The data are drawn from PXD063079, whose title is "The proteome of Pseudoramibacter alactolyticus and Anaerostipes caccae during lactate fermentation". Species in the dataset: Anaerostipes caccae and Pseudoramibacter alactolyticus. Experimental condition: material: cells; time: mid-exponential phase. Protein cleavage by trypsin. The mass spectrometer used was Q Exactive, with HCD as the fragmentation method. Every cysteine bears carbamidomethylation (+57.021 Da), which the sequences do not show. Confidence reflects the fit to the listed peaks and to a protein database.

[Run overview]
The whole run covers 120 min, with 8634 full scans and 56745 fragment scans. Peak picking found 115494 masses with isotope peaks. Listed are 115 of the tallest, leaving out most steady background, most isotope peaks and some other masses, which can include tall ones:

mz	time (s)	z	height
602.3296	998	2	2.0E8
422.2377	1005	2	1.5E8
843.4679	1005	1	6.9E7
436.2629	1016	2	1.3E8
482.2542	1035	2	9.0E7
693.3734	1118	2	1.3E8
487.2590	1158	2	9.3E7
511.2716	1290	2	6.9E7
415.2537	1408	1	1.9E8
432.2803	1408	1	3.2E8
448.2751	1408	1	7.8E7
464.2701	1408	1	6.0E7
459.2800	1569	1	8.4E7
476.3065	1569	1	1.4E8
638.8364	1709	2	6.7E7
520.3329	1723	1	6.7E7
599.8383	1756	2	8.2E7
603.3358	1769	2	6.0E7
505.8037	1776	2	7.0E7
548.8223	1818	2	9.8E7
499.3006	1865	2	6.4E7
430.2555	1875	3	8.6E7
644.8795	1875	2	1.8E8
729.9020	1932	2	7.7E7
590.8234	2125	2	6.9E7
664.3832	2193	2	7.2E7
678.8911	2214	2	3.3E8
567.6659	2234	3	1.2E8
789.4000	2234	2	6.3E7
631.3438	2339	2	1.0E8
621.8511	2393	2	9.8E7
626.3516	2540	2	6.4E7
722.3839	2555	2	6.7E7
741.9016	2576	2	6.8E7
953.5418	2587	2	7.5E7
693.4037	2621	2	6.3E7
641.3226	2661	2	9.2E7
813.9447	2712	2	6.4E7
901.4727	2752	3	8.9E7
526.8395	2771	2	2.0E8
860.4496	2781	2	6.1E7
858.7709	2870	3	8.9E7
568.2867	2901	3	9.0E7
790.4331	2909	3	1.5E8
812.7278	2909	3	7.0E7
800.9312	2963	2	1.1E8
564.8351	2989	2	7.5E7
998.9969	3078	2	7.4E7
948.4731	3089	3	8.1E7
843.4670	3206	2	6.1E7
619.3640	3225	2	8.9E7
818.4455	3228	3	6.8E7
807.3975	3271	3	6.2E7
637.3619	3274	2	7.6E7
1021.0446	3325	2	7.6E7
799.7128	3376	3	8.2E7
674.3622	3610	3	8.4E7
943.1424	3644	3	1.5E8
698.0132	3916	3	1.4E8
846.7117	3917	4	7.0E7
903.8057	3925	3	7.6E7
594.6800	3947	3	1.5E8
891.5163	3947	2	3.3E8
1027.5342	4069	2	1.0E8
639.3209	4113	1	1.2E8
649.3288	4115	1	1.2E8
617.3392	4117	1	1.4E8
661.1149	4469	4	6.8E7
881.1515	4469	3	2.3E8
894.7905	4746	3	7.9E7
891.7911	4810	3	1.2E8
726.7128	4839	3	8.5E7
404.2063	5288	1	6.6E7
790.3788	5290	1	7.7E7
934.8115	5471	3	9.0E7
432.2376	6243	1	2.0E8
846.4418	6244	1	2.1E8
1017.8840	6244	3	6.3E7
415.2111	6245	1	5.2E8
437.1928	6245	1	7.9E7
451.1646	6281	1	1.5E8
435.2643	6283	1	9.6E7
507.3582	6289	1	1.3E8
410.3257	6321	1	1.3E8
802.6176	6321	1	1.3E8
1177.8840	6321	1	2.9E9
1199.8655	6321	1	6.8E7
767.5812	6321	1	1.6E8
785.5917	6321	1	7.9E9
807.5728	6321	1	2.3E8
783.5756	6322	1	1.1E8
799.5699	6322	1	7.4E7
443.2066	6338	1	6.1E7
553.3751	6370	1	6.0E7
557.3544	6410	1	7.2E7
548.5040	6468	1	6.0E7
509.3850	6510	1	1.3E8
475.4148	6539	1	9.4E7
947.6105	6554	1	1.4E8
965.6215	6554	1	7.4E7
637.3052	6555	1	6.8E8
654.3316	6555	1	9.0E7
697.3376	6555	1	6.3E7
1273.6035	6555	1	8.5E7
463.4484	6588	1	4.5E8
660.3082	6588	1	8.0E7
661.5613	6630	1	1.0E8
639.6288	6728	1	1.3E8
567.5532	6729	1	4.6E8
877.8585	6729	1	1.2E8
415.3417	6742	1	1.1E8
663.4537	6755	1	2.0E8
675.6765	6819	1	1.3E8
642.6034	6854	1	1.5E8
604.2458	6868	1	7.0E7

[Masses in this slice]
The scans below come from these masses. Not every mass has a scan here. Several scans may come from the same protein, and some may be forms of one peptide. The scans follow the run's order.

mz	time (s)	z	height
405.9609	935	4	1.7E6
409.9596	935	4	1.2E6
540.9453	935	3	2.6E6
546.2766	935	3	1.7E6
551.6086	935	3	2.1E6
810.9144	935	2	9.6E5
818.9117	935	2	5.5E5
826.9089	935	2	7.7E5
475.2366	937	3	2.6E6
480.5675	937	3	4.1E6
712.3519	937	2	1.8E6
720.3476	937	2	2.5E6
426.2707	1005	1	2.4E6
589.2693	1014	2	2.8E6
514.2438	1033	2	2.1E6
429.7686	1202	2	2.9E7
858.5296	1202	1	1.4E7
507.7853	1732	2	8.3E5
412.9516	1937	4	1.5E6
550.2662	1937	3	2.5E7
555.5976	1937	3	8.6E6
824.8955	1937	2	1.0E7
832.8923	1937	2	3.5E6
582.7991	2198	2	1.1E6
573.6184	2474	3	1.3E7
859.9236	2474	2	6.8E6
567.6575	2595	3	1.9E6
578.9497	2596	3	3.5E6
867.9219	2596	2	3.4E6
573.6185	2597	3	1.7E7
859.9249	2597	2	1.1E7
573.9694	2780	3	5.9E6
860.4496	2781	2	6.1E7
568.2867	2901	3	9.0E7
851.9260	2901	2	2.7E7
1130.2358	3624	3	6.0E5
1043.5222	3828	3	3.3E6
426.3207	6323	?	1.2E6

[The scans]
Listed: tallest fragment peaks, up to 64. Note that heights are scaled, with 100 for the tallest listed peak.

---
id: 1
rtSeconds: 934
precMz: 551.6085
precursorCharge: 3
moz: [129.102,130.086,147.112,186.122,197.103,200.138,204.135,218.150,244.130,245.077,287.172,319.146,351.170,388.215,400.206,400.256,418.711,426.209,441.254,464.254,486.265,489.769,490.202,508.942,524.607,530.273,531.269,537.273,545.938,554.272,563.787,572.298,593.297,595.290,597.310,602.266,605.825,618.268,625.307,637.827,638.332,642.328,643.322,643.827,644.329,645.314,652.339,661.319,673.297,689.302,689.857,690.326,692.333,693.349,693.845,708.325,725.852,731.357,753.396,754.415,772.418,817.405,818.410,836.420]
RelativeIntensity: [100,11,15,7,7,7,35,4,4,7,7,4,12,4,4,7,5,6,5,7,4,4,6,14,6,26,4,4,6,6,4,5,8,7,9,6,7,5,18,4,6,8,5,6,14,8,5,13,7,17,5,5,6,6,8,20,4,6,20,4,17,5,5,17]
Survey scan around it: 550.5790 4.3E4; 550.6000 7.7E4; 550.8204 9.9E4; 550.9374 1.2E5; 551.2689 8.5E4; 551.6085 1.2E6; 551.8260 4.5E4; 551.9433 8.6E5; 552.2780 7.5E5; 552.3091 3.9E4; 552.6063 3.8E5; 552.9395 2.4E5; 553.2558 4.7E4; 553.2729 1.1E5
Fragment annotation:
* 147.112 = y1 +K
* 204.135 = y2 +G
* 351.170 = y3 +M[Oxidation]
* 464.254 = y4 +I
* 593.297 = y5 +E
* 708.325 = y6 +D
* 836.420 = y7 +K
* 418.711 = y7 2+
* 618.268 = b5
* 689.302 = b6 +A
* 817.405 = b7 +K
* 595.290 = b10 2+ +KDE
* 129.102 = y1-H2O
* 130.086 = y1-NH3
* 186.122 = y2-H2O
* 287.172 = y3-CH4SO
* 400.256 = y4-CH4SO
* 644.329 = y6-CH4SO
* 772.418 = y7-CH4SO
* 818.410 = y7-H2O
* 637.827 = y11-H2O 2+
* 197.103 = b2-NH3
* 426.209 = b4-CH4SO
* 554.272 = b5-CH4SO
* 625.307 = b6-CH4SO
* 753.396 = b7-CH4SO
* 643.322 = b11-NH3 2+
* 530.273 = prec-CH4SO 3+
* 545.938 = prec-NH3 3+
* 638.332 = y11-H2O 2+ isotope
* 643.827 = b11-NH3 2+ isotope
Rank 1: GRM[Oxidation]EQAKKDEIM[Oxidation]GK
Estimated probability: 99%
From: 3-hydroxybutyryl-CoA dehydrogenase (HMP0721_1665, E6MHW0)

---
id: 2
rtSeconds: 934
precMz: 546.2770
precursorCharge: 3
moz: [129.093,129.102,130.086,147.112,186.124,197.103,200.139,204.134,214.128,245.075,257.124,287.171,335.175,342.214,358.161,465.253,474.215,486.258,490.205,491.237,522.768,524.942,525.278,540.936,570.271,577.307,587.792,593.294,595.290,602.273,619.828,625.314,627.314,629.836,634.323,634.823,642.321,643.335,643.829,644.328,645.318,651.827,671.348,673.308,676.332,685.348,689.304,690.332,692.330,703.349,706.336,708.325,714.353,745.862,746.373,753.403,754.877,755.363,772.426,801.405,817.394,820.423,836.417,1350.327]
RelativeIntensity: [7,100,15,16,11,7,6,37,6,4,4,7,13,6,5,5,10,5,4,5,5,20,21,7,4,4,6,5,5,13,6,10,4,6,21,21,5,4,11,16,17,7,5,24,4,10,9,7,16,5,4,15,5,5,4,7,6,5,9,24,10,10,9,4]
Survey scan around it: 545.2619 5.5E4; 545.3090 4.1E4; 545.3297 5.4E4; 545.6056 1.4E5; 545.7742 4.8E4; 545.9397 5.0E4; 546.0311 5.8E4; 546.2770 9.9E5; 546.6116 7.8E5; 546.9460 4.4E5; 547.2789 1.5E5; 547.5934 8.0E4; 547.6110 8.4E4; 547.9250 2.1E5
Against scan 1, the neutral mass is about 15.99 Da lighter. Shared peaks include scan 1's y1, y2, y5, y6 and y7. Shifted by that mass: scan 1's b5 to 602.273, b6 to 673.308, b7 to 801.405.
Fragment annotation:
* 147.112 = y1 +K
* 204.134 = y2 +G
* 593.294 = y5 +EIM[Oxidation]
* 708.325 = y6 +D
* 836.417 = y7 +K
* 214.128 = b2 +GR
* 474.215 = b4 +ME
* 602.273 = b5 +Q
* 673.308 = b6 +A
* 801.405 = b7 +K
* 465.253 = b8 2+ +K
* 522.768 = b9 2+ +D
* 643.829 = b11 2+ +EI
* 745.862 = b13 2+ +M[Oxidation]G
* 129.102 = y1-H2O
* 130.086 = y1-NH3
* 186.124 = y2-H2O
* 287.171 = y3-CH4SO
* 644.328 = y6-CH4SO
* 772.426 = y7-CH4SO
* 703.349 = y12-H2O 2+
* 197.103 = b2-NH3
* 634.823 = b11-H2O 2+
* 645.318 = a6
* 524.942 = prec-CH4SO 3+
* 358.161 = internal DEI
* 486.258 = internal KDEI
* 525.278 = prec-CH4SO 3+ isotope
Rank 1: GRMEQAKKDEIM[Oxidation]GK
Estimated probability: 95%
From: 3-hydroxybutyryl-CoA dehydrogenase (HMP0721_1665, E6MHW0)

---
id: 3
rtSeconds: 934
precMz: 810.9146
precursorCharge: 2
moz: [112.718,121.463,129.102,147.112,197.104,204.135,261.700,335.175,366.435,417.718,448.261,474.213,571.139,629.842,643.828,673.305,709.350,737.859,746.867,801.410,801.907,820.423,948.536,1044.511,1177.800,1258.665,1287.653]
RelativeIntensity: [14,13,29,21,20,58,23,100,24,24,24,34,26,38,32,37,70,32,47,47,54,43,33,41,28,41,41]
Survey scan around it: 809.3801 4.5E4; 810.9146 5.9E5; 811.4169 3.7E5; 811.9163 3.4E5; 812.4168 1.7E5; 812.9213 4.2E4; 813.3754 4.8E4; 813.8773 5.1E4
Compared with scan 2, the neutral mass is about 15.99 Da lighter. The peaks in common include that scan's b4, b6, b7, b11 2+, y1 and y2. Moved by the same mass, divided by the ion's charge: scan 2's b13 2+ to 737.859, y7 to 820.423.
Fragment annotation:
* 147.112 = y1 +K
* 204.135 = y2 +G
* 335.175 = y3 +M
* 448.261 = y4 +I
* 820.423 = y7 +KDE
* 474.213 = b4
* 673.305 = b6 +QA
* 801.410 = b7 +K
* 1044.511 = b9 +KD
* 643.828 = b11 2+ +EI
* 709.350 = b12 2+ +M
* 737.859 = b13 2+ +G
* 129.102 = y1-H2O
* 197.104 = b2-NH3
* 801.907 = prec-H2O 2+
Rank 1: GRMEQAKKDEIMGK
Estimated probability: 99%
From: 3-hydroxybutyryl-CoA dehydrogenase (HMP0721_1665, E6MHW0)

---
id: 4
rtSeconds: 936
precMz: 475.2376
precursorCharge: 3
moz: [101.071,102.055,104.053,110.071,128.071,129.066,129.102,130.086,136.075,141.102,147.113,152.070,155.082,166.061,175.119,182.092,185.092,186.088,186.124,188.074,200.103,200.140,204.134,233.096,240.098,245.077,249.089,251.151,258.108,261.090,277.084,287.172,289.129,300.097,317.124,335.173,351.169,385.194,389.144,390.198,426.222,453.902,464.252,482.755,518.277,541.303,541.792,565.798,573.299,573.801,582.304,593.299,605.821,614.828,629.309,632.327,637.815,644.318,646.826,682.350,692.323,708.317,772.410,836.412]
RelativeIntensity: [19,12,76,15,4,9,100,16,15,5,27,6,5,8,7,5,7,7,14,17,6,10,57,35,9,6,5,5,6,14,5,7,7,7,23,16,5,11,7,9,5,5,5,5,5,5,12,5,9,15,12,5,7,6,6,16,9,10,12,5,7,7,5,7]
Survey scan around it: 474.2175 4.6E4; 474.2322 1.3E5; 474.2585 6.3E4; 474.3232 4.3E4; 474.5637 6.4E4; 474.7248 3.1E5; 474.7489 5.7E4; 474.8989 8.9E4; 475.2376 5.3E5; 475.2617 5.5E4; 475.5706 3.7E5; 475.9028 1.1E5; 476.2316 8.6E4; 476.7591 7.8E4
Against scan 2, this peptide measures about 213.12 Da lighter. Recurring here: that scan's y1, y2, y5, y6 and y7. Moved by the same mass: scan 2's b4 to 261.090 (b2 here), b5 to 389.144 (b3 here).
Fragment annotation:
* 147.113 = y1 +K
* 204.134 = y2 +G
* 351.169 = y3 +M[Oxidation]
* 464.252 = y4 +I
* 593.299 = y5 +E
* 708.317 = y6 +D
* 836.412 = y7 +K
* 482.755 = y8 2+ +K
* 518.277 = y9 2+ +A
* 582.304 = y10 2+ +Q
* 646.826 = y11 2+ +E
* 261.090 = b2 +ME
* 389.144 = b3 +Q
* 129.102 = y1-H2O
* 130.086 = y1-NH3
* 186.124 = y2-H2O
* 287.172 = y3-CH4SO
* 644.318 = y6-CH4SO
* 573.299 = y10-H2O 2+
* 573.801 = y10-NH3 2+
* 614.828 = y11-CH4SO 2+
* 637.815 = y11-H2O 2+
* 233.096 = a2
* 453.902 = prec-CH4SO 3+
* 200.103 = internal QA
* 200.140 = internal AK
* 240.098 = internal EQ-H2O
* 245.077 = internal DE
* 258.108 = internal EQ
* 101.071 = immonium Q
* 102.055 = immonium E
* 104.053 = immonium M
Rank 1: MEQAKKDEIM[Oxidation]GK
Estimated probability: 99%
From: 3-hydroxybutyryl-CoA dehydrogenase (HMP0721_1665, E6MHW0)

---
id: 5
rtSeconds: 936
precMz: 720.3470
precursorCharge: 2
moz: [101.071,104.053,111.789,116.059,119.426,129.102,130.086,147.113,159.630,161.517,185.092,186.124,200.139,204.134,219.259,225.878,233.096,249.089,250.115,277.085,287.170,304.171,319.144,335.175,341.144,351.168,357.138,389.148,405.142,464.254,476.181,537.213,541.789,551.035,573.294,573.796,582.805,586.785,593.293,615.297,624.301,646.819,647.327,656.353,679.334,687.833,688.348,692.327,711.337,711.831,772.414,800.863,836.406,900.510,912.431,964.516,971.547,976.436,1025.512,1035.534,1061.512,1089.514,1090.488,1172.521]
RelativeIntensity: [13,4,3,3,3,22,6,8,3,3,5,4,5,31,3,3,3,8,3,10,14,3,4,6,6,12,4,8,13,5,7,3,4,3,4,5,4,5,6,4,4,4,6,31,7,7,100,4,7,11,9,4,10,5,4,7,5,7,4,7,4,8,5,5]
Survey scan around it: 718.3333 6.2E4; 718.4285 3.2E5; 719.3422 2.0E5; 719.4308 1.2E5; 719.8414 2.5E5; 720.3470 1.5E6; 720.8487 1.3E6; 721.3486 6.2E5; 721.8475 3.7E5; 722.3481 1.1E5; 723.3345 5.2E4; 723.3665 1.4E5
Relative to scan 4, this peptide measures about 15.99 Da heavier. Recurring here: that scan's y1, y2, y3, y4, y5, y7 and y11 2+. Shifted by that mass: that scan's b2 to 277.085, b3 to 405.142.
Fragment annotation:
* 147.113 = y1 +K
* 204.134 = y2 +G
* 351.168 = y3 +M[Oxidation]
* 464.254 = y4 +I
* 593.293 = y5 +E
* 836.406 = y7 +KD
* 964.516 = y8 +K
* 1035.534 = y9 +A
* 646.819 = y11 2+ +EQ
* 277.085 = b2 +M[Oxidation]E
* 405.142 = b3 +Q
* 476.181 = b4 +A
* 976.436 = b8
* 1089.514 = b9 +I
* 129.102 = y1-H2O
* 130.086 = y1-NH3
* 186.124 = y2-H2O
* 287.170 = y3-CH4SO
* 772.414 = y7-CH4SO
* 900.510 = y8-CH4SO
* 971.547 = y9-CH4SO
* 573.294 = y10-H2O 2+
* 573.796 = y10-NH3 2+
* 341.144 = b3-CH4SO
* 249.089 = a2
* 688.348 = prec-CH4SO 2+
* 711.337 = prec-H2O 2+
* 711.831 = prec-NH3 2+
* 101.071 = immonium Q
* 104.053 = immonium M
Rank 1: M[Oxidation]EQAKKDEIM[Oxidation]GK
Estimated probability: 99%
From: 3-hydroxybutyryl-CoA dehydrogenase (HMP0721_1665, E6MHW0)

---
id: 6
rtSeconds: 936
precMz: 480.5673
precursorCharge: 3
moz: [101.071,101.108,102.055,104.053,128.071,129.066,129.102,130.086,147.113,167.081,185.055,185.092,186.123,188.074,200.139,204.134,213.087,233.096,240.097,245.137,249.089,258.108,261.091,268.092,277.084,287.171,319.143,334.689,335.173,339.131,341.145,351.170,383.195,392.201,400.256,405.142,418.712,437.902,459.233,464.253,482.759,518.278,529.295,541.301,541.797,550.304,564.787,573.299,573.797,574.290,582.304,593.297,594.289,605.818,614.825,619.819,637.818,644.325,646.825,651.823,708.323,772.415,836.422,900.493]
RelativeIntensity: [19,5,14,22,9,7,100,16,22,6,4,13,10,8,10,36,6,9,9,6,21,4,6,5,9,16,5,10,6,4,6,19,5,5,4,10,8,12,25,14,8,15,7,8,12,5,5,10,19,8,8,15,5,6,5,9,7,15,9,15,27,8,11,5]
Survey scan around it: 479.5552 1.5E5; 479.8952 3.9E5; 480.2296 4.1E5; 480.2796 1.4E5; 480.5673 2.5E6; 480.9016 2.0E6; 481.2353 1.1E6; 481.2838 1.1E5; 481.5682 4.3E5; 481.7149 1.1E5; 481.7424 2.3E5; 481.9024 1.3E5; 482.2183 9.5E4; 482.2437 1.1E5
The same neutral mass as scan 5, at another charge and at about the same time. The peaks in common include that scan's b3, y1, y2, y3, y4, y5, y7 and y11 2+.
Fragment annotation:
* 147.113 = y1 +K
* 204.134 = y2 +G
* 351.170 = y3 +M[Oxidation]
* 464.253 = y4 +I
* 593.297 = y5 +E
* 708.323 = y6 +D
* 836.422 = y7 +K
* 418.712 = y7 2+
* 482.759 = y8 2+ +K
* 518.278 = y9 2+ +A
* 582.304 = y10 2+ +Q
* 646.825 = y11 2+ +E
* 277.084 = b2 +M[Oxidation]E
* 405.142 = b3 +Q
* 129.102 = y1-H2O
* 130.086 = y1-NH3
* 186.123 = y2-H2O
* 287.171 = y3-CH4SO
* 400.256 = y4-CH4SO
* 529.295 = y5-CH4SO
* 644.325 = y6-CH4SO
* 772.415 = y7-CH4SO
* 573.299 = y10-H2O 2+
* 573.797 = y10-NH3 2+
* 637.818 = y11-H2O 2+
* 213.087 = b2-CH4SO
* 341.145 = b3-CH4SO
* 249.089 = a2
* 459.233 = prec-CH4SO 3+
* 101.071 = immonium Q
* 101.108 = immonium K
* 102.055 = immonium E
* 104.053 = immonium M
Rank 1: M[Oxidation]EQAKKDEIM[Oxidation]GK
Estimated probability: 99%
From: 3-hydroxybutyryl-CoA dehydrogenase (HMP0721_1665, E6MHW0)

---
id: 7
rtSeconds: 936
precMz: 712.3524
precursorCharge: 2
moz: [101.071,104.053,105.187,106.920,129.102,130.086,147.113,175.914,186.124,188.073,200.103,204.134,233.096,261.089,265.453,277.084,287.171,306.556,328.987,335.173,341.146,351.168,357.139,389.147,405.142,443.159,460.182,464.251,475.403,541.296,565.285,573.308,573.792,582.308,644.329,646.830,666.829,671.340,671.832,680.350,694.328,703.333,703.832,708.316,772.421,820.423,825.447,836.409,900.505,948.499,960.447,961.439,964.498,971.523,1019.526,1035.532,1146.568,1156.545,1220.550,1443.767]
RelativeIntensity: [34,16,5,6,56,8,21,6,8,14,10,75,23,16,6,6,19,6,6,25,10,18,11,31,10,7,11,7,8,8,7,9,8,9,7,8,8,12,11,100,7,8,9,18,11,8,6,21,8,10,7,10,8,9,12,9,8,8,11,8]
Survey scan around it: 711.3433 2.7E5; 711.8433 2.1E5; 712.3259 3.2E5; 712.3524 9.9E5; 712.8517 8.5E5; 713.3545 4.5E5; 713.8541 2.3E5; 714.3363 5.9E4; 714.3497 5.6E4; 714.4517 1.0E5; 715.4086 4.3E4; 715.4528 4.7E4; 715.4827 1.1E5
Same neutral mass as scan 4, at another charge and at about the same time. The peaks in common include that scan's y1, y2, y3, y4, y6, y7, y10 2+ and y11 2+.
Fragment annotation:
* 147.113 = y1 +K
* 204.134 = y2 +G
* 351.168 = y3 +M[Oxidation]
* 464.251 = y4 +I
* 708.316 = y6 +DE
* 836.409 = y7 +K
* 964.498 = y8 +K
* 1035.532 = y9 +A
* 582.308 = y10 2+ +Q
* 646.830 = y11 2+ +E
* 261.089 = b2 +ME
* 389.147 = b3 +Q
* 460.182 = b4 +A
* 960.447 = b8
* 1220.550 = b10 +IM[Oxidation]
* 129.102 = y1-H2O
* 130.086 = y1-NH3
* 186.124 = y2-H2O
* 287.171 = y3-CH4SO
* 772.421 = y7-CH4SO
* 900.505 = y8-CH4SO
* 1146.568 = y10-NH3
* 573.308 = y10-H2O 2+
* 573.792 = y10-NH3 2+
* 443.159 = b4-NH3
* 233.096 = a2
* 680.350 = prec-CH4SO 2+
* 703.333 = prec-H2O 2+
* 703.832 = prec-NH3 2+
* 200.103 = internal QA
* 101.071 = immonium Q
* 104.053 = immonium M
Rank 1: MEQAKKDEIM[Oxidation]GK
Estimated probability: 99%
From: 3-hydroxybutyryl-CoA dehydrogenase (HMP0721_1665, E6MHW0)

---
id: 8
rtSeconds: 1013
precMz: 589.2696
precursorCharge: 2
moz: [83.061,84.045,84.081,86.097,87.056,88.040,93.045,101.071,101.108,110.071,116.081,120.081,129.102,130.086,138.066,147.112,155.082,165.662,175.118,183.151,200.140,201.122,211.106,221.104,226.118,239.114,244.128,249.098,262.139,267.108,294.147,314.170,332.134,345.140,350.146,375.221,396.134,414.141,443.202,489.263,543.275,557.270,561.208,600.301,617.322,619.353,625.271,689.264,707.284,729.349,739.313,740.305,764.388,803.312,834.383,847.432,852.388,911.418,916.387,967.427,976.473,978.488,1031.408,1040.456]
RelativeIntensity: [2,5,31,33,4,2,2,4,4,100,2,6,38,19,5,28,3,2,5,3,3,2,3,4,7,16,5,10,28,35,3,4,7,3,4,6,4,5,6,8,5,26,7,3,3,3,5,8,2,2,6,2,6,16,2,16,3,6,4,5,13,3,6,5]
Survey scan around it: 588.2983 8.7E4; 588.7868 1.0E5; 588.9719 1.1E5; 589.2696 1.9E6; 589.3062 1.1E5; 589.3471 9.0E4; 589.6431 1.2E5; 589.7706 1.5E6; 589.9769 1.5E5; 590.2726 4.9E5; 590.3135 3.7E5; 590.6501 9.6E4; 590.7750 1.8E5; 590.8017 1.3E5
Fragment annotation:
* 147.112 = y1 +K
* 262.139 = y2 +D
* 375.221 = y3 +L
* 489.263 = y4 +N
* 617.322 = y5 +Q
* 764.388 = y6 +F
* 911.418 = y7 +M[Oxidation]
* 1040.456 = y8 +E
* 267.108 = b2 +HE
* 414.141 = b3 +M[Oxidation]
* 561.208 = b4 +F
* 689.264 = b5 +Q
* 345.140 = b5 2+
* 803.312 = b6 +N
* 916.387 = b7 +L
* 1031.408 = b8 +D
* 129.102 = y1-H2O
* 130.086 = y1-NH3
* 244.128 = y2-H2O
* 600.301 = y5-NH3
* 976.473 = y8-CH4SO
* 249.098 = b2-H2O
* 350.146 = b3-CH4SO
* 396.134 = b3-H2O
* 625.271 = b5-CH4SO
* 739.313 = b6-CH4SO
* 852.388 = b7-CH4SO
* 967.427 = b8-CH4SO
* 239.114 = a2
* 557.270 = prec-CH4SO 2+
* 84.045 = immonium E-H2O
* 84.081 = immonium K-NH3
* 86.097 = immonium L/I
* 87.056 = immonium N
* 88.040 = immonium D
* 101.071 = immonium Q
* 101.108 = immonium K
* 110.071 = immonium H
* 120.081 = immonium F
Rank 1: HEM[Oxidation]FQNLDK
Estimated probability: 99%
From: 3-hydroxybutyryl-CoA dehydrogenase (HMP0721_1665, E6MHW0)

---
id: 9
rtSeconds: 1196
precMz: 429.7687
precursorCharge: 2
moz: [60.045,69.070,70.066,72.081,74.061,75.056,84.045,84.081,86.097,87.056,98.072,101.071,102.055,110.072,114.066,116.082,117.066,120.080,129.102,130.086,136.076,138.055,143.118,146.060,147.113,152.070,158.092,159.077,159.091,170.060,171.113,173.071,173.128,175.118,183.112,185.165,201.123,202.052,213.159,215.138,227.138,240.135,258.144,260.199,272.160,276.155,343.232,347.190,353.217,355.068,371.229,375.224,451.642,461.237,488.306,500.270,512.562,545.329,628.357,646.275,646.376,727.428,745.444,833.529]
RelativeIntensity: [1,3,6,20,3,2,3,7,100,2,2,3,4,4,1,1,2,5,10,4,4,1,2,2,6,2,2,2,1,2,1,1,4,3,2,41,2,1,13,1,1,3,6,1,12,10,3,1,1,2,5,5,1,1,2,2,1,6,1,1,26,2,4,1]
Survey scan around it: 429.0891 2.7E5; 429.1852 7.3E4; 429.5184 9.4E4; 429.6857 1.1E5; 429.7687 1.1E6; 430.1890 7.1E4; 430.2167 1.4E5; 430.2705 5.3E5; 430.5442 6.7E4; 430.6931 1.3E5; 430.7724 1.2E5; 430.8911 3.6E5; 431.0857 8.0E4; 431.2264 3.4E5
Fragment annotation:
* 147.113 = y1 +K
* 276.155 = y2 +E
* 375.224 = y3 +V
* 488.306 = y4 +L
* 545.329 = y5 +G
* 646.376 = y6 +T
* 745.444 = y7 +V
* 213.159 = b2 +IV
* 371.229 = b4 +TG
* 129.102 = y1-H2O
* 130.086 = y1-NH3
* 258.144 = y2-H2O
* 727.428 = y7-H2O
* 353.217 = b4-H2O
* 185.165 = a2
* 343.232 = a4
* 143.118 = internal GL-CO
* 159.077 = internal TG
* 171.113 = internal GL
* 173.128 = internal VT-CO
* 183.112 = internal VT-H2O
* 201.123 = internal VT
* 272.160 = internal TGL
* 72.081 = immonium V
* 74.061 = immonium T
* 84.045 = immonium E-H2O
* 84.081 = immonium K-NH3
* 86.097 = immonium L/I
* 102.055 = immonium E
Rank 1: IVTGLVEK
Estimated probability: 99%
From: 3-hydroxybutyryl-CoA dehydrogenase (HMP0721_1665, E6MHW0)

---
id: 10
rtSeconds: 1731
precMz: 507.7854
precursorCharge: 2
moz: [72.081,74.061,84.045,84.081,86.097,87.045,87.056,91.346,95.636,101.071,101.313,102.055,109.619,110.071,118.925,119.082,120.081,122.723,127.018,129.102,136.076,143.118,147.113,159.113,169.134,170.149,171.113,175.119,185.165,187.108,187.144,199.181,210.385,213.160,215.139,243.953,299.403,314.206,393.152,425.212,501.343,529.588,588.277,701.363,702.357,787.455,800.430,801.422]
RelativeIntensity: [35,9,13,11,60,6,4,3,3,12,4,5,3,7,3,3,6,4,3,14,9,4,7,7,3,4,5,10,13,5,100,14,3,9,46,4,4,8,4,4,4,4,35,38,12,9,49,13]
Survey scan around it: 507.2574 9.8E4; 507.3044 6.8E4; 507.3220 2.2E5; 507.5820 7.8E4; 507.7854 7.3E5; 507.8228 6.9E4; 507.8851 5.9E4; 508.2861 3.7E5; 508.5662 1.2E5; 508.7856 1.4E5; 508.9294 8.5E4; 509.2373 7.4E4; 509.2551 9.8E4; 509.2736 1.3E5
Fragment annotation:
* 175.119 = y1 +R
* 425.212 = y3 +YS
* 588.277 = y4 +Y
* 701.363 = y5 +I
* 800.430 = y6 +V
* 215.139 = b2 +TL
* 314.206 = b3 +V
* 74.061 = a1
* 187.144 = a2
* 185.165 = internal LV-CO
* 213.160 = internal LV
* 72.081 = immonium V
* 86.097 = immonium L/I
* 136.076 = immonium Y
Rank 1: TLVIYYSR
Estimated probability: 98%
From: Flavodoxin-like domain-containing protein (HMP0721_1388, E6MHA3)

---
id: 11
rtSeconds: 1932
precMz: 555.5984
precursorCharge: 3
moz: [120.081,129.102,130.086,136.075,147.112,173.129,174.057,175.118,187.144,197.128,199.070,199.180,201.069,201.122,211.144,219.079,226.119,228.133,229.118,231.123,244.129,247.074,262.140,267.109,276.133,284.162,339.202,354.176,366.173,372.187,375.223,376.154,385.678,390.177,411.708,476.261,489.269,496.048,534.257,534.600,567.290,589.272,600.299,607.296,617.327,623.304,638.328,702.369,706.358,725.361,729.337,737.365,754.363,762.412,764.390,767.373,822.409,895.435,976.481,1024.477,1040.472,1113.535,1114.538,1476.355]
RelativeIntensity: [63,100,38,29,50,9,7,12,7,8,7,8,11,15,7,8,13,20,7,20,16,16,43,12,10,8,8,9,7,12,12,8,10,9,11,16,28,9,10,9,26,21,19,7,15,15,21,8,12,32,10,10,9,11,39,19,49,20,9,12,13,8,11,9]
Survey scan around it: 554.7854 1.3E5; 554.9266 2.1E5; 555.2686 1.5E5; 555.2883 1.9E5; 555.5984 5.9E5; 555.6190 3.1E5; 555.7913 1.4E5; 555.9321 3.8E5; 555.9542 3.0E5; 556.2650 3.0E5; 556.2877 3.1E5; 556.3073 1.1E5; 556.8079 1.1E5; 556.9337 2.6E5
Relative to scan 8, this peptide measures about 487.25 Da heavier. The peaks in common include that scan's y1, y2, y3, y4, y5, y6 and y8. Moved by the same mass: that scan's b2 to 754.363 (b6 here).
Fragment annotation:
* 147.112 = y1 +K
* 262.140 = y2 +D
* 375.223 = y3 +L
* 489.269 = y4 +N
* 617.327 = y5 +Q
* 764.390 = y6 +F
* 1040.472 = y8 +EM[Oxidation]
* 589.272 = y9 2+ +H
* 767.373 = y12 2+ +DLK
* 247.074 = b2 +MD
* 754.363 = b6
* 129.102 = y1-H2O
* 130.086 = y1-NH3
* 244.129 = y2-H2O
* 600.299 = y5-NH3
* 1113.535 = y9-CH4SO
* 607.296 = b5-H2O
* 219.079 = a2
* 390.177 = internal FQN
* 120.081 = immonium F
* 1114.538 = y9-CH4SO isotope
Rank 1: MDLKHEM[Oxidation]FQNLDK
Estimated probability: 85%
Alternative assignments: M[Oxidation]DLKHEMFQNLDK 10%
The site of the modification is ambiguous.
From: 3-hydroxybutyryl-CoA dehydrogenase (HMP0721_1665, E6MHW0)

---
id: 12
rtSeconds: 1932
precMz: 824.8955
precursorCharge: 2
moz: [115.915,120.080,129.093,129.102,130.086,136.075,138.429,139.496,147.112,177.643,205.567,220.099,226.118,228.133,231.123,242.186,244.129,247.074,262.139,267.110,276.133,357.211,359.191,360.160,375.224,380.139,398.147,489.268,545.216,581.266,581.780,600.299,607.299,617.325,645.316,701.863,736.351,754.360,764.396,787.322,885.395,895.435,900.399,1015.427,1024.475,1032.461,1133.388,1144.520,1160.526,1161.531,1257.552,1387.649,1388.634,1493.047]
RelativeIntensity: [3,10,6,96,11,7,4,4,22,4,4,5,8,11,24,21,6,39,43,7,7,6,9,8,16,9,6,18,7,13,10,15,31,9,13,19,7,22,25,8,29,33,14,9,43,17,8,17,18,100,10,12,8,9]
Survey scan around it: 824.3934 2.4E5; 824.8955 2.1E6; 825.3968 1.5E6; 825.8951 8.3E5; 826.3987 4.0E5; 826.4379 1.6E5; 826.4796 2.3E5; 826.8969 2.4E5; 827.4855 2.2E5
Relative to scan 11, this peptide measures about 16.00 Da lighter. Recurring here: scan 11's b2, b6, y1, y2, y3, y4, y5 and y6. Moved by the same mass, divided by the ion's charge: scan 11's y8 to 1024.475, y9 2+ to 581.266.
Fragment annotation:
* 147.112 = y1 +K
* 262.139 = y2 +D
* 375.224 = y3 +L
* 489.268 = y4 +N
* 617.325 = y5 +Q
* 764.396 = y6 +F
* 895.435 = y7 +M
* 1024.475 = y8 +E
* 1161.531 = y9 +H
* 581.266 = y9 2+
* 645.316 = y10 2+ +K
* 701.863 = y11 2+ +L
* 247.074 = b2 +MD
* 360.160 = b3 +L
* 754.360 = b6 +KHE
* 885.395 = b7 +M
* 1032.461 = b8 +F
* 1160.526 = b9 +Q
* 1387.649 = b11 +NL
* 129.102 = y1-H2O
* 130.086 = y1-NH3
* 244.129 = y2-H2O
* 357.211 = y3-H2O
* 600.299 = y5-NH3
* 1144.520 = y9-NH3
* 607.299 = b5-H2O
* 736.351 = b6-H2O
* 1015.427 = b8-NH3
* 1257.552 = b10-NH3
* 228.133 = internal NL
* 242.186 = internal LK
* 267.110 = internal HE
* 276.133 = internal FQ
* 380.139 = internal HEM-H2O
* 398.147 = internal HEM
* 545.216 = internal HEMF
* 120.080 = immonium F
Rank 1: MDLKHEMFQNLDK
Estimated probability: 99%
From: 3-hydroxybutyryl-CoA dehydrogenase (HMP0721_1665, E6MHW0)

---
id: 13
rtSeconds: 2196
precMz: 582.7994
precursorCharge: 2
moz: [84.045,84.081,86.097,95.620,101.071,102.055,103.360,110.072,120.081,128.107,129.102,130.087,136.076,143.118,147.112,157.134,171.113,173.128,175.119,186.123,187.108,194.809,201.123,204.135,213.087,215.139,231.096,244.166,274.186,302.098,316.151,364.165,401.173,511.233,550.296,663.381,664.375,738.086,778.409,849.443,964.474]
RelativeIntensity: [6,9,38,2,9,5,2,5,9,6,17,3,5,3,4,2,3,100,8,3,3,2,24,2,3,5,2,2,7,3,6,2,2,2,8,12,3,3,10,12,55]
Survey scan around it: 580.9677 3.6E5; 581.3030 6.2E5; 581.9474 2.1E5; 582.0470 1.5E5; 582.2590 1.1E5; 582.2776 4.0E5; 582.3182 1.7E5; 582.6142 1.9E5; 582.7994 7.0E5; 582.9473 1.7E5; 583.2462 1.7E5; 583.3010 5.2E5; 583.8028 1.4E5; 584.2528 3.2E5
Fragment annotation:
* 175.119 = y1 +R
* 274.186 = y2 +V
* 550.296 = y4 +FE
* 663.381 = y5 +L
* 778.409 = y6 +D
* 849.443 = y7 +A
* 964.474 = y8 +D
* 201.123 = b2 +TV
* 316.151 = b3 +D
* 173.128 = a2
* 302.098 = internal DAD
* 84.045 = immonium E-H2O
* 86.097 = immonium L/I
* 102.055 = immonium E
* 120.081 = immonium F
Rank 1: TVDADLFEVR
Estimated probability: 99%
From: Flavodoxin-like domain-containing protein (HMP0721_1388, E6MHA3)

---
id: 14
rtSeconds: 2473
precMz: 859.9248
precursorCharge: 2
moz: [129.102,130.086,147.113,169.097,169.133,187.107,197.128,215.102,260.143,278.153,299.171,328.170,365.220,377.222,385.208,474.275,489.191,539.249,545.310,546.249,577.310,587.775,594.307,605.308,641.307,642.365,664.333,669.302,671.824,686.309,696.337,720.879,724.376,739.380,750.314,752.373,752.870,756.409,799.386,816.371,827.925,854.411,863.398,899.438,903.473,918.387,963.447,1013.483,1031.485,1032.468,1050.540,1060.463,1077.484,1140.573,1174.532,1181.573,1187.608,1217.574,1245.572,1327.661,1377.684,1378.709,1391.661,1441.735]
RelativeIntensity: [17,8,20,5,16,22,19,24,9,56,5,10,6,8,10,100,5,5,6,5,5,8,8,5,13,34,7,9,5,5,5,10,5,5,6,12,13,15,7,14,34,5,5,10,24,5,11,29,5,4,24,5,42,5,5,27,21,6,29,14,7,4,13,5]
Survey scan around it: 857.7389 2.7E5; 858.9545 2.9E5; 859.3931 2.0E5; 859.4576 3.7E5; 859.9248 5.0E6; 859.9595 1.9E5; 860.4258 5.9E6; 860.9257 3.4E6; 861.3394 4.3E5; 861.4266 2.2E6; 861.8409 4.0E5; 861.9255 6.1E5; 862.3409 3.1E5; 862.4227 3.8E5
Fragment annotation:
* 147.113 = y1 +K
* 278.153 = y2 +M
* 377.222 = y3 +V
* 474.275 = y4 +P
* 545.310 = y5 +A
* 642.365 = y6 +P
* 756.409 = y7 +N
* 903.473 = y8 +F
* 1050.540 = y9 +F
* 1187.608 = y10 +H
* 594.307 = y10 2+
* 1391.661 = y12 +GM[Oxidation]
* 696.337 = y12 2+
* 752.870 = y13 2+ +I
* 215.102 = b2 +DV
* 385.208 = b4 +IG
* 669.302 = b6 +M[Oxidation]H
* 816.371 = b7 +F
* 963.447 = b8 +F
* 1077.484 = b9 +N
* 539.249 = b9 2+
* 1174.532 = b10 +P
* 587.775 = b10 2+
* 1245.572 = b11 +A
* 671.824 = b12 2+ +P
* 129.102 = y1-H2O
* 130.086 = y1-NH3
* 260.143 = y2-H2O
* 739.380 = y7-NH3
* 1327.661 = y12-CH4SO
* 664.333 = y12-CH4SO 2+
* 720.879 = y13-CH4SO 2+
* 605.308 = b6-CH4SO
* 752.373 = b7-CH4SO
* 899.438 = b8-CH4SO
* 1013.483 = b9-CH4SO
* 1060.463 = b9-NH3
* 1181.573 = b11-CH4SO
* 187.107 = a2
* 641.307 = a6
* 1217.574 = a11
* 827.925 = prec-CH4SO 2+
* 169.097 = internal PA
* 169.133 = internal PV-CO
* 197.128 = internal PV
* 328.170 = internal PVM
* 365.220 = internal PAPV
* 489.191 = internal GM[Oxidation]HF
* 546.249 = internal HFFN
Rank 1: DVIGM[Oxidation]HFFNPAPVMK
Estimated probability: 99%
From: 3-hydroxybutyryl-CoA dehydrogenase (HMP0721_1665, E6MHW0)

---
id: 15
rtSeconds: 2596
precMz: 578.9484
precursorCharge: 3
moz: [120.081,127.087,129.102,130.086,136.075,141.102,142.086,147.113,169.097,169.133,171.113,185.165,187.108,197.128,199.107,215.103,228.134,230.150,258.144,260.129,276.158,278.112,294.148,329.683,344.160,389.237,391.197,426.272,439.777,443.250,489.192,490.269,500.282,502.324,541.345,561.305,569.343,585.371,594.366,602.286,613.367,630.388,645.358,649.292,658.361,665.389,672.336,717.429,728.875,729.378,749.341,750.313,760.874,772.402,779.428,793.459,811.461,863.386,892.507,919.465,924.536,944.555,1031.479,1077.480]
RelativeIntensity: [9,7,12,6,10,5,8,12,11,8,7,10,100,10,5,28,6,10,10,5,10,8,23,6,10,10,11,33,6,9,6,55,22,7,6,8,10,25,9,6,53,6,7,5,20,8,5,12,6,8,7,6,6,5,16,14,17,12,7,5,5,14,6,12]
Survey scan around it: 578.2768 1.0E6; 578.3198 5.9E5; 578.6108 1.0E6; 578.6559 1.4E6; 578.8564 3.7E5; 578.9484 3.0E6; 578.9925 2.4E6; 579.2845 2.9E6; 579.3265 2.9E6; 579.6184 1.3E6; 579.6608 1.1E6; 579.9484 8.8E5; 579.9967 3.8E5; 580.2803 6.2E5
Compared with scan 14, this peptide measures about 15.99 Da heavier. Shared peaks include scan 14's b2, b9 and y1. Shifted by that mass: that scan's y2 to 294.148, y4 to 490.269, y5 to 561.305, y6 to 658.361, y7 to 772.402.
Fragment annotation:
* 147.113 = y1 +K
* 294.148 = y2 +M[Oxidation]
* 490.269 = y4 +PV
* 561.305 = y5 +A
* 658.361 = y6 +P
* 329.683 = y6 2+
* 772.402 = y7 +N
* 919.465 = y8 +F
* 760.874 = y13 2+
* 215.103 = b2 +DV
* 1077.480 = b9
* 129.102 = y1-H2O
* 130.086 = y1-NH3
* 230.150 = y2-CH4SO
* 426.272 = y4-CH4SO
* 728.875 = y13-CH4SO 2+
* 187.108 = a2
* 489.192 = internal GM[Oxidation]HF
* 120.081 = immonium F
* 729.378 = y13-CH4SO 2+ isotope
Rank 1: DVIGM[Oxidation]HFFNPAPVM[Oxidation]K
Estimated probability: 99%
From: 3-hydroxybutyryl-CoA dehydrogenase (HMP0721_1665, E6MHW0)

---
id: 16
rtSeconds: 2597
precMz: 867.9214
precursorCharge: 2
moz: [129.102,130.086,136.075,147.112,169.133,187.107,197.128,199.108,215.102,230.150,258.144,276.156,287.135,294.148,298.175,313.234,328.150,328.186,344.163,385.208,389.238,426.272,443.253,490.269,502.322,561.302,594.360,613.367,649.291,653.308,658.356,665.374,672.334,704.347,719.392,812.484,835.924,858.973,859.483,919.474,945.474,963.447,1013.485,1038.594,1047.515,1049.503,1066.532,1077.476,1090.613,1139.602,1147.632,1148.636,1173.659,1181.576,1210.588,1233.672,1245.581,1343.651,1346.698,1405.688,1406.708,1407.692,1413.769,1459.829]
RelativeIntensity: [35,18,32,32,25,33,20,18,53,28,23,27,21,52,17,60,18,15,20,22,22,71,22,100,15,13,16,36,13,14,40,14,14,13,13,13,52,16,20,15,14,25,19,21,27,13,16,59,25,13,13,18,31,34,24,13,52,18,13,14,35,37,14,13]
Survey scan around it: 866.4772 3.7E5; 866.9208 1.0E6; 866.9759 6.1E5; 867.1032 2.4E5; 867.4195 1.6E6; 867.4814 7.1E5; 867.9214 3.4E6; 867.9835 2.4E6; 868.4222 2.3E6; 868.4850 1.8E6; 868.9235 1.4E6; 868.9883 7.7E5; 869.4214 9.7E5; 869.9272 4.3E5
The same neutral mass as scan 15, at another charge and at about the same time. Recurring here: that scan's b2, b9, y1, y2, y4, y5, y6 and y8.
Fragment annotation:
* 147.112 = y1 +K
* 294.148 = y2 +M[Oxidation]
* 490.269 = y4 +PV
* 561.302 = y5 +A
* 658.356 = y6 +P
* 919.474 = y8 +FN
* 1066.532 = y9 +F
* 215.102 = b2 +DV
* 328.186 = b3 +I
* 385.208 = b4 +G
* 963.447 = b8
* 1077.476 = b9 +N
* 1245.581 = b11 +PA
* 129.102 = y1-H2O
* 130.086 = y1-NH3
* 230.150 = y2-CH4SO
* 426.272 = y4-CH4SO
* 594.360 = y6-CH4SO
* 1049.503 = y9-NH3
* 1139.602 = y10-CH4SO
* 1343.651 = y12-CH4SO
* 1013.485 = b9-CH4SO
* 1181.576 = b11-CH4SO
* 187.107 = a2
* 835.924 = prec-CH4SO 2+
* 344.163 = internal PVM[Oxidation]
Rank 1: DVIGM[Oxidation]HFFNPAPVM[Oxidation]K
Estimated probability: 99%
From: 3-hydroxybutyryl-CoA dehydrogenase (HMP0721_1665, E6MHW0)

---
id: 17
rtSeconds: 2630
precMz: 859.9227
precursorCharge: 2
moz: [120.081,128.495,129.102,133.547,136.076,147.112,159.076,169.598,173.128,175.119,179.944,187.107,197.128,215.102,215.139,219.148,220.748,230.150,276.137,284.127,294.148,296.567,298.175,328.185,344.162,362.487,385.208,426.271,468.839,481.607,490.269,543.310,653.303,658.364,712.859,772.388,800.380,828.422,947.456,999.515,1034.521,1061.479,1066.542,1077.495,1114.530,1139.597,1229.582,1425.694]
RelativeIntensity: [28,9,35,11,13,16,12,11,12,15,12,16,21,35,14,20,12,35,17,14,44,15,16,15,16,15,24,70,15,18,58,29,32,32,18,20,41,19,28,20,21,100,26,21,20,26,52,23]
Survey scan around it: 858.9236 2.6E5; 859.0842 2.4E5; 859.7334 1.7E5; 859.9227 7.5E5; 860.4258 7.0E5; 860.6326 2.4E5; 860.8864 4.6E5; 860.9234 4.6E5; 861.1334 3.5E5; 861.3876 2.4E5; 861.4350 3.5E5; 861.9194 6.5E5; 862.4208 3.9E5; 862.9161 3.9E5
The same precursor as scan 14, but 3 min later. A modification may sit on another residue here, which would move the fragments between the two sites. Recurring here: scan 14's b2, b4 and y1.
Fragment annotation:
* 147.112 = y1 +K
* 294.148 = y2 +M[Oxidation]
* 490.269 = y4 +PV
* 658.364 = y6 +PA
* 772.388 = y7 +N
* 1066.542 = y9 +FF
* 215.102 = b2 +DV
* 328.185 = b3 +I
* 385.208 = b4 +G
* 653.303 = b6 +MH
* 800.380 = b7 +F
* 947.456 = b8 +F
* 1061.479 = b9 +N
* 1229.582 = b11 +PA
* 1425.694 = b13 +PV
* 129.102 = y1-H2O
* 230.150 = y2-CH4SO
* 276.137 = y2-H2O
* 426.271 = y4-CH4SO
* 1139.597 = y10-CH4SO
* 187.107 = a2
* 197.128 = internal PV
* 344.162 = internal PVM[Oxidation]
* 120.081 = immonium F
Rank 1: DVIGMHFFNPAPVM[Oxidation]K
Estimated probability: 99%
From: 3-hydroxybutyryl-CoA dehydrogenase (HMP0721_1665, E6MHW0)

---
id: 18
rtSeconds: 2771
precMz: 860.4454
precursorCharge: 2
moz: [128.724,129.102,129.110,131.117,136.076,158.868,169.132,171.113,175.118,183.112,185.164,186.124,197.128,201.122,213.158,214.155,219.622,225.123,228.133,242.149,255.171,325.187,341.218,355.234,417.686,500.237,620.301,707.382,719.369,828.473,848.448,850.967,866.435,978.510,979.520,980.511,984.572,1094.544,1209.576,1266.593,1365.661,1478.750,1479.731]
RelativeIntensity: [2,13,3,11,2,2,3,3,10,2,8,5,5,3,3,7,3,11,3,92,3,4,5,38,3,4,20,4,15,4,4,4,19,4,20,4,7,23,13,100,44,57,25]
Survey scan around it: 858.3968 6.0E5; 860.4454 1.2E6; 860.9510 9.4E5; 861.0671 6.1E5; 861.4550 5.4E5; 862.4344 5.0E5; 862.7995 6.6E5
Fragment annotation:
* 175.118 = y1 +R
* 620.301 = y5
* 719.369 = y6 +V
* 866.435 = y7 +F
* 979.520 = y8 +L
* 1094.544 = y9 +D
* 1209.576 = y10 +D
* 1266.593 = y11 +G
* 1365.661 = y12 +V
* 1478.750 = y13 +L
* 242.149 = b2 +IQ
* 355.234 = b3 +L
* 225.123 = b2-NH3
* 214.155 = a2
* 183.112 = internal VT-H2O
* 185.164 = internal LV-CO
* 201.122 = internal VT
* 213.158 = internal LV
* 341.218 = internal QLV
Rank 1: IQLVGDDLFVTNTER
Estimated probability: 90%
From: Enolase (eno, B0MAG5, Anaerostipes caccae)

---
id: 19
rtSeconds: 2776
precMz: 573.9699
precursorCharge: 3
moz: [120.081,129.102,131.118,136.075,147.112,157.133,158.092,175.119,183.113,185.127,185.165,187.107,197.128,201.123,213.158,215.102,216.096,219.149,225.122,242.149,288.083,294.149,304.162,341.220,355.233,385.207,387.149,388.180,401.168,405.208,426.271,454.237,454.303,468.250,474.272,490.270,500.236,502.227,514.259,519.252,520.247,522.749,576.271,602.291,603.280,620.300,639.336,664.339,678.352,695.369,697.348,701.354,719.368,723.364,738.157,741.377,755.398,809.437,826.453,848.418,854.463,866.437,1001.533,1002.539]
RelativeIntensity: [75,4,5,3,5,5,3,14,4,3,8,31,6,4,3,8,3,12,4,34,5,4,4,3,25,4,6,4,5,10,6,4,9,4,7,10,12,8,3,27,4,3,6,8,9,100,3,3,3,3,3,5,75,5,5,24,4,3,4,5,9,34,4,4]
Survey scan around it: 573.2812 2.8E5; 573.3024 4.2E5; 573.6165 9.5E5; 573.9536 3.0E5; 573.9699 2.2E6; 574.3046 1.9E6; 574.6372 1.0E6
Same neutral mass as scan 18, in a different charge state and at about the same time. Shared peaks include scan 18's b2, b3, y1, y5, y6 and y7.
Fragment annotation:
* 175.119 = y1 +R
* 304.162 = y2 +E
* 405.208 = y3 +T
* 519.252 = y4 +N
* 620.300 = y5 +T
* 719.368 = y6 +V
* 866.437 = y7 +F
* 490.270 = y8 2+ +L
* 242.149 = b2 +IQ
* 355.233 = b3 +L
* 454.303 = b4 +V
* 741.377 = b7 +GDD
* 854.463 = b8 +L
* 1001.533 = b9 +F
* 158.092 = y1-NH3
* 388.180 = y3-NH3
* 502.227 = y4-NH3
* 602.291 = y5-H2O
* 603.280 = y5-NH3
* 701.354 = y6-H2O
* 848.418 = y7-H2O
* 225.122 = b2-NH3
* 723.364 = b7-H2O
* 183.113 = internal VT-H2O
* 185.165 = internal LV-CO
* 201.123 = internal VT
* 213.158 = internal LV
* 216.096 = internal TN
* 288.083 = internal GDD
* 341.220 = internal QLV
* 385.207 = internal LVGD
* 387.149 = internal VGDD
* 401.168 = internal GDDL
* 120.081 = immonium F
* 1002.539 = b9 isotope
Rank 1: IQLVGDDLFVTNTER
Estimated probability: 99%
From: Enolase (eno, B0MAG5, Anaerostipes caccae)

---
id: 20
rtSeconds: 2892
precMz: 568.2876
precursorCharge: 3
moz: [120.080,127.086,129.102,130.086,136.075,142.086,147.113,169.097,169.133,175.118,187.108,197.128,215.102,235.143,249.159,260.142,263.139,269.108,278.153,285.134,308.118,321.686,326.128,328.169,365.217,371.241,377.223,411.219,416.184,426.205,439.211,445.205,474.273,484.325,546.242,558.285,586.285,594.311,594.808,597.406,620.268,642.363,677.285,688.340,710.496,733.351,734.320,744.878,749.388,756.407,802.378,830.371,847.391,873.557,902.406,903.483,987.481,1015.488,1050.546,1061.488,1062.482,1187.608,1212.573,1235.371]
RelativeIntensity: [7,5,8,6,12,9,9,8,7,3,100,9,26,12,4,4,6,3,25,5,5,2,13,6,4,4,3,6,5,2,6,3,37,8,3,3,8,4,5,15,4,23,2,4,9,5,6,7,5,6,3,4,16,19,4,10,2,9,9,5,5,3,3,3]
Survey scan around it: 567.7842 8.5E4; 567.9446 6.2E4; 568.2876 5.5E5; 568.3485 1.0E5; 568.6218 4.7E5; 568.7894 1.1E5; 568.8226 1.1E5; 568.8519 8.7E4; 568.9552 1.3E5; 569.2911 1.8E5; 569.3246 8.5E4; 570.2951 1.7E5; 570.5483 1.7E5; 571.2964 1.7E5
Compared with scan 17, this peptide measures about 15.99 Da lighter. The peaks in common include that scan's b2, b9 and y1. Shifted by that mass: that scan's y2 to 278.153, y4 to 474.273, y6 to 642.363, y7 to 756.407, y9 to 1050.546.
Fragment annotation:
* 147.113 = y1 +K
* 278.153 = y2 +M
* 377.223 = y3 +V
* 474.273 = y4 +P
* 642.363 = y6 +PA
* 321.686 = y6 2+
* 756.407 = y7 +N
* 903.483 = y8 +F
* 1050.546 = y9 +F
* 1187.608 = y10 +H
* 594.311 = y10 2+
* 688.340 = y12 2+ +GM
* 744.878 = y13 2+ +I
* 215.102 = b2 +DV
* 1061.488 = b9
* 129.102 = y1-H2O
* 130.086 = y1-NH3
* 260.142 = y2-H2O
* 187.108 = a2
* 169.097 = internal PA
* 169.133 = internal PV-CO
* 197.128 = internal PV
* 269.108 = internal MH
* 285.134 = internal HF
* 326.128 = internal GMH
* 328.169 = internal PVM
* 365.217 = internal PAPV
* 439.211 = internal IGMH
* 546.242 = internal HFFN
* 120.080 = immonium F
* 594.808 = y10 2+ isotope
* 1062.482 = b9 isotope
Rank 1: DVIGMHFFNPAPVMK
Estimated probability: 99%
From: 3-hydroxybutyryl-CoA dehydrogenase (HMP0721_1665, E6MHW0)

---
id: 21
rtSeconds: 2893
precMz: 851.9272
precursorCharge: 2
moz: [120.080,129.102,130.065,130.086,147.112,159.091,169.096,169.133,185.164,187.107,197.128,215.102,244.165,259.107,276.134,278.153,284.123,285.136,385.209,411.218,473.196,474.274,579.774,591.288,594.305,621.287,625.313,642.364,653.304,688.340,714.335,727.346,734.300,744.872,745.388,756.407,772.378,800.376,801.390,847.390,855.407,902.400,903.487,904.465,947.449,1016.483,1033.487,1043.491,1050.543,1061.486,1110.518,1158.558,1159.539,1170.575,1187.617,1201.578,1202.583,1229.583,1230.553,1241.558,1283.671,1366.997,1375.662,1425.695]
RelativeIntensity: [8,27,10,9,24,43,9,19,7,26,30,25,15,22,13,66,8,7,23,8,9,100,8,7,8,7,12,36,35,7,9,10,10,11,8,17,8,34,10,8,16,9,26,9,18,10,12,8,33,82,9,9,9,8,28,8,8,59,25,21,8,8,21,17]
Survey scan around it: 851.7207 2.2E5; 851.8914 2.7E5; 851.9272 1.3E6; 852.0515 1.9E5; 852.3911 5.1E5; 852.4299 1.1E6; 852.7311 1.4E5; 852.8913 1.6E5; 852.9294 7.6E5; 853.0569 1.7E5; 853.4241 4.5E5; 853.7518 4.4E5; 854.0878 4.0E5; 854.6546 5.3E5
Same neutral mass as scan 20, in a different charge state and at about the same time. The peaks in common include scan 20's y6, y7, y8, y9, y10, y10 2+, y12 2+ and y13 2+.
Fragment annotation:
* 147.112 = y1 +K
* 278.153 = y2 +M
* 474.274 = y4 +PV
* 642.364 = y6 +PA
* 756.407 = y7 +N
* 903.487 = y8 +F
* 1050.543 = y9 +F
* 1187.617 = y10 +H
* 594.305 = y10 2+
* 1375.662 = y12 +GM
* 688.340 = y12 2+
* 744.872 = y13 2+ +I
* 215.102 = b2 +DV
* 385.209 = b4 +IG
* 653.304 = b6 +MH
* 800.376 = b7 +F
* 947.449 = b8 +F
* 1061.486 = b9 +N
* 579.774 = b10 2+ +P
* 1229.583 = b11 +A
* 1425.695 = b13 +PV
* 129.102 = y1-H2O
* 130.086 = y1-NH3
* 1170.575 = y10-NH3
* 187.107 = a2
* 625.313 = a6
* 772.378 = a7
* 1033.487 = a9
* 1201.578 = a11
* 169.096 = internal PA
* 169.133 = internal PV-CO
* 197.128 = internal PV
* 285.136 = internal HF
* 473.196 = internal GMHF
* 120.080 = immonium F
* 1202.583 = a11 isotope
Rank 1: DVIGMHFFNPAPVMK
Estimated probability: 99%
From: 3-hydroxybutyryl-CoA dehydrogenase (HMP0721_1665, E6MHW0)

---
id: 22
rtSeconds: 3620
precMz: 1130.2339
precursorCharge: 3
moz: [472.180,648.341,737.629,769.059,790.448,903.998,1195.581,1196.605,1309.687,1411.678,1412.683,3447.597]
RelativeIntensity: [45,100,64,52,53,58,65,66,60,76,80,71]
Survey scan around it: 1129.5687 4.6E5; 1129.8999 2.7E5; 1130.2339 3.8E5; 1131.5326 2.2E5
Fragment annotation:
* 648.341 = y5
* 1195.581 = y10
* 1411.678 = y12 +TD
* 1412.683 = y12 isotope
Rank 1: M[Oxidation]KVGVIGAGTMGAGIAQAFAQTDGYEVVLCDIK isolated at M+2
Estimated probability: 30%
Alternative assignments: MKVGVIGAGTM[Oxidation]GAGIAQAFAQTDGYEVVLCDIK isolated at M+2 30%
The site of the modification is ambiguous.
From: 3-hydroxybutyryl-CoA dehydrogenase (HMP0721_1665, E6MHW0), if the peptide is right

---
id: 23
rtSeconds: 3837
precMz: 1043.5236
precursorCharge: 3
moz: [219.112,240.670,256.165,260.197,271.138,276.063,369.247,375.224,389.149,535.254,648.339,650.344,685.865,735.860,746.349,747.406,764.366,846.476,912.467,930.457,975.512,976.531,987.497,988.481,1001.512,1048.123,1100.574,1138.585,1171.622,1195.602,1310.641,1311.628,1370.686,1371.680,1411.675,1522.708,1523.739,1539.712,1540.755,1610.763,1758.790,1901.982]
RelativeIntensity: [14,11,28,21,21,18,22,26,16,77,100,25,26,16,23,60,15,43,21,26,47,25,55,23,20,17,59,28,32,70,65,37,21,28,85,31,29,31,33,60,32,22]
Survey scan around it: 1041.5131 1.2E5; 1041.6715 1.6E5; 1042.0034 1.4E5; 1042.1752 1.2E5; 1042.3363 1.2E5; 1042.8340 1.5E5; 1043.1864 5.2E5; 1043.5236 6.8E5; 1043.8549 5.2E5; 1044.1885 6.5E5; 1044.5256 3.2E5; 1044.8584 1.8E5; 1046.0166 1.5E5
Fragment annotation:
* 260.197 = y2 +IK
* 375.224 = y3 +D
* 535.254 = y4 +C
* 648.339 = y5 +L
* 747.406 = y6 +V
* 846.476 = y7 +V
* 975.512 = y8 +E
* 1138.585 = y9 +Y
* 1195.602 = y10 +G
* 1310.641 = y11 +D
* 1411.675 = y12 +T
* 1539.712 = y13 +Q
* 1610.763 = y14 +A
* 256.165 = b3 +VGV
* 369.247 = b4 +I
* 930.457 = b11
* 987.497 = b12 +G
* 1100.574 = b13 +I
* 1171.622 = b14 +A
* 1370.686 = b16 +QA
* 1522.708 = y13-NH3
* 912.467 = b11-H2O
* 219.112 = internal AF
* 271.138 = internal AQA
* 276.063 = internal CD
* 389.149 = internal LCD
* 1371.680 = b16 isotope
Rank 1: VGVIGAGTM[Oxidation]GAGIAQAFAQTDGYEVVLCDIK isolated at M+1
Estimated probability: 99%
From: 3-hydroxybutyryl-CoA dehydrogenase (HMP0721_1665, E6MHW0)

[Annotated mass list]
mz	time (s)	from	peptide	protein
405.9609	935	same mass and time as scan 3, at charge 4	GRMEQAKKDEIMGK	3-hydroxybutyryl-CoA dehydrogenase (E6MHW0)
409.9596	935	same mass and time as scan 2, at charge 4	GRMEQAKKDEIM[Oxidation]GK	3-hydroxybutyryl-CoA dehydrogenase (E6MHW0)
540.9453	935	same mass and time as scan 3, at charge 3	GRMEQAKKDEIMGK	3-hydroxybutyryl-CoA dehydrogenase (E6MHW0)
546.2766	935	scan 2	GRMEQAKKDEIM[Oxidation]GK	3-hydroxybutyryl-CoA dehydrogenase (E6MHW0)
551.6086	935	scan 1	GRM[Oxidation]EQAKKDEIM[Oxidation]GK	3-hydroxybutyryl-CoA dehydrogenase (E6MHW0)
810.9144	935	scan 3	GRMEQAKKDEIMGK	3-hydroxybutyryl-CoA dehydrogenase (E6MHW0)
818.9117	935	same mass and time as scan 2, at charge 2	GRMEQAKKDEIM[Oxidation]GK	3-hydroxybutyryl-CoA dehydrogenase (E6MHW0)
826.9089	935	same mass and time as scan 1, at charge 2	GRM[Oxidation]EQAKKDEIM[Oxidation]GK	3-hydroxybutyryl-CoA dehydrogenase (E6MHW0)
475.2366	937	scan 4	MEQAKKDEIM[Oxidation]GK	3-hydroxybutyryl-CoA dehydrogenase (E6MHW0)
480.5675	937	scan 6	M[Oxidation]EQAKKDEIM[Oxidation]GK	3-hydroxybutyryl-CoA dehydrogenase (E6MHW0)
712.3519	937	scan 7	MEQAKKDEIM[Oxidation]GK	3-hydroxybutyryl-CoA dehydrogenase (E6MHW0)
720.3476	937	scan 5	M[Oxidation]EQAKKDEIM[Oxidation]GK	3-hydroxybutyryl-CoA dehydrogenase (E6MHW0)
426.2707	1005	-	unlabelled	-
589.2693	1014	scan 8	HEM[Oxidation]FQNLDK	3-hydroxybutyryl-CoA dehydrogenase (E6MHW0)
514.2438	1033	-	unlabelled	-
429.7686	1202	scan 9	IVTGLVEK	3-hydroxybutyryl-CoA dehydrogenase (E6MHW0)
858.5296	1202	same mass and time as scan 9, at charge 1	IVTGLVEK	3-hydroxybutyryl-CoA dehydrogenase (E6MHW0)
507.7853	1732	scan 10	TLVIYYSR	Flavodoxin-like domain-containing protein (E6MHA3)
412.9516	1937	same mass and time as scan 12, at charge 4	MDLKHEMFQNLDK	3-hydroxybutyryl-CoA dehydrogenase (E6MHW0)
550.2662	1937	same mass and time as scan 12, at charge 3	MDLKHEMFQNLDK	3-hydroxybutyryl-CoA dehydrogenase (E6MHW0)
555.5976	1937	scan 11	MDLKHEM[Oxidation]FQNLDK (site uncertain)	3-hydroxybutyryl-CoA dehydrogenase (E6MHW0)
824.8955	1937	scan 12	MDLKHEMFQNLDK	3-hydroxybutyryl-CoA dehydrogenase (E6MHW0)
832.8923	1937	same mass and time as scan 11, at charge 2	MDLKHEM[Oxidation]FQNLDK (site uncertain)	3-hydroxybutyryl-CoA dehydrogenase (E6MHW0)
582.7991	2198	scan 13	TVDADLFEVR	Flavodoxin-like domain-containing protein (E6MHA3)
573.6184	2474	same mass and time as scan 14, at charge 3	DVIGM[Oxidation]HFFNPAPVMK	3-hydroxybutyryl-CoA dehydrogenase (E6MHW0)
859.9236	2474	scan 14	DVIGM[Oxidation]HFFNPAPVMK	3-hydroxybutyryl-CoA dehydrogenase (E6MHW0)
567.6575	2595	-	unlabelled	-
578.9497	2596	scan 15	DVIGM[Oxidation]HFFNPAPVM[Oxidation]K	3-hydroxybutyryl-CoA dehydrogenase (E6MHW0)
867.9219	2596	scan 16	DVIGM[Oxidation]HFFNPAPVM[Oxidation]K	3-hydroxybutyryl-CoA dehydrogenase (E6MHW0)
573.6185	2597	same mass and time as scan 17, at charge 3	DVIGMHFFNPAPVM[Oxidation]K	3-hydroxybutyryl-CoA dehydrogenase (E6MHW0)
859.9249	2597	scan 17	DVIGMHFFNPAPVM[Oxidation]K	3-hydroxybutyryl-CoA dehydrogenase (E6MHW0)
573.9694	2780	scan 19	IQLVGDDLFVTNTER	eno
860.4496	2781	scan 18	IQLVGDDLFVTNTER	eno
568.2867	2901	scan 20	DVIGMHFFNPAPVMK	3-hydroxybutyryl-CoA dehydrogenase (E6MHW0)
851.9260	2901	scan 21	DVIGMHFFNPAPVMK	3-hydroxybutyryl-CoA dehydrogenase (E6MHW0)
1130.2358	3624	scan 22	M[Oxidation]KVGVIGAGTMGAGIAQAFAQTDGYEVVLCDIK isolated at M+2 (only a guess)	3-hydroxybutyryl-CoA dehydrogenase (E6MHW0), if the peptide is right
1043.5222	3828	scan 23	VGVIGAGTM[Oxidation]GAGIAQAFAQTDGYEVVLCDIK isolated at M+1	3-hydroxybutyryl-CoA dehydrogenase (E6MHW0)
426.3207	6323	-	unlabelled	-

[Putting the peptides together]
- Scans 1, 2, 3, 4, 5, 6, 7, 8, 9, 11, 12, 14, 15, 16, 17, 20, 21 and 23: 7 peptides of 3-hydroxybutyryl-CoA dehydrogenase (HMP0721_1665, E6MHW0). These scans cover residues 3-33, 55-76, 93-105 and 132-146 of its 281 residues. Scan 22 may belong here too.
- Scans 10 and 13: 2 peptides of Flavodoxin-like domain-containing protein (HMP0721_1388, E6MHA3). These scans cover residues 6-13 and 41-50 of its 174 residues.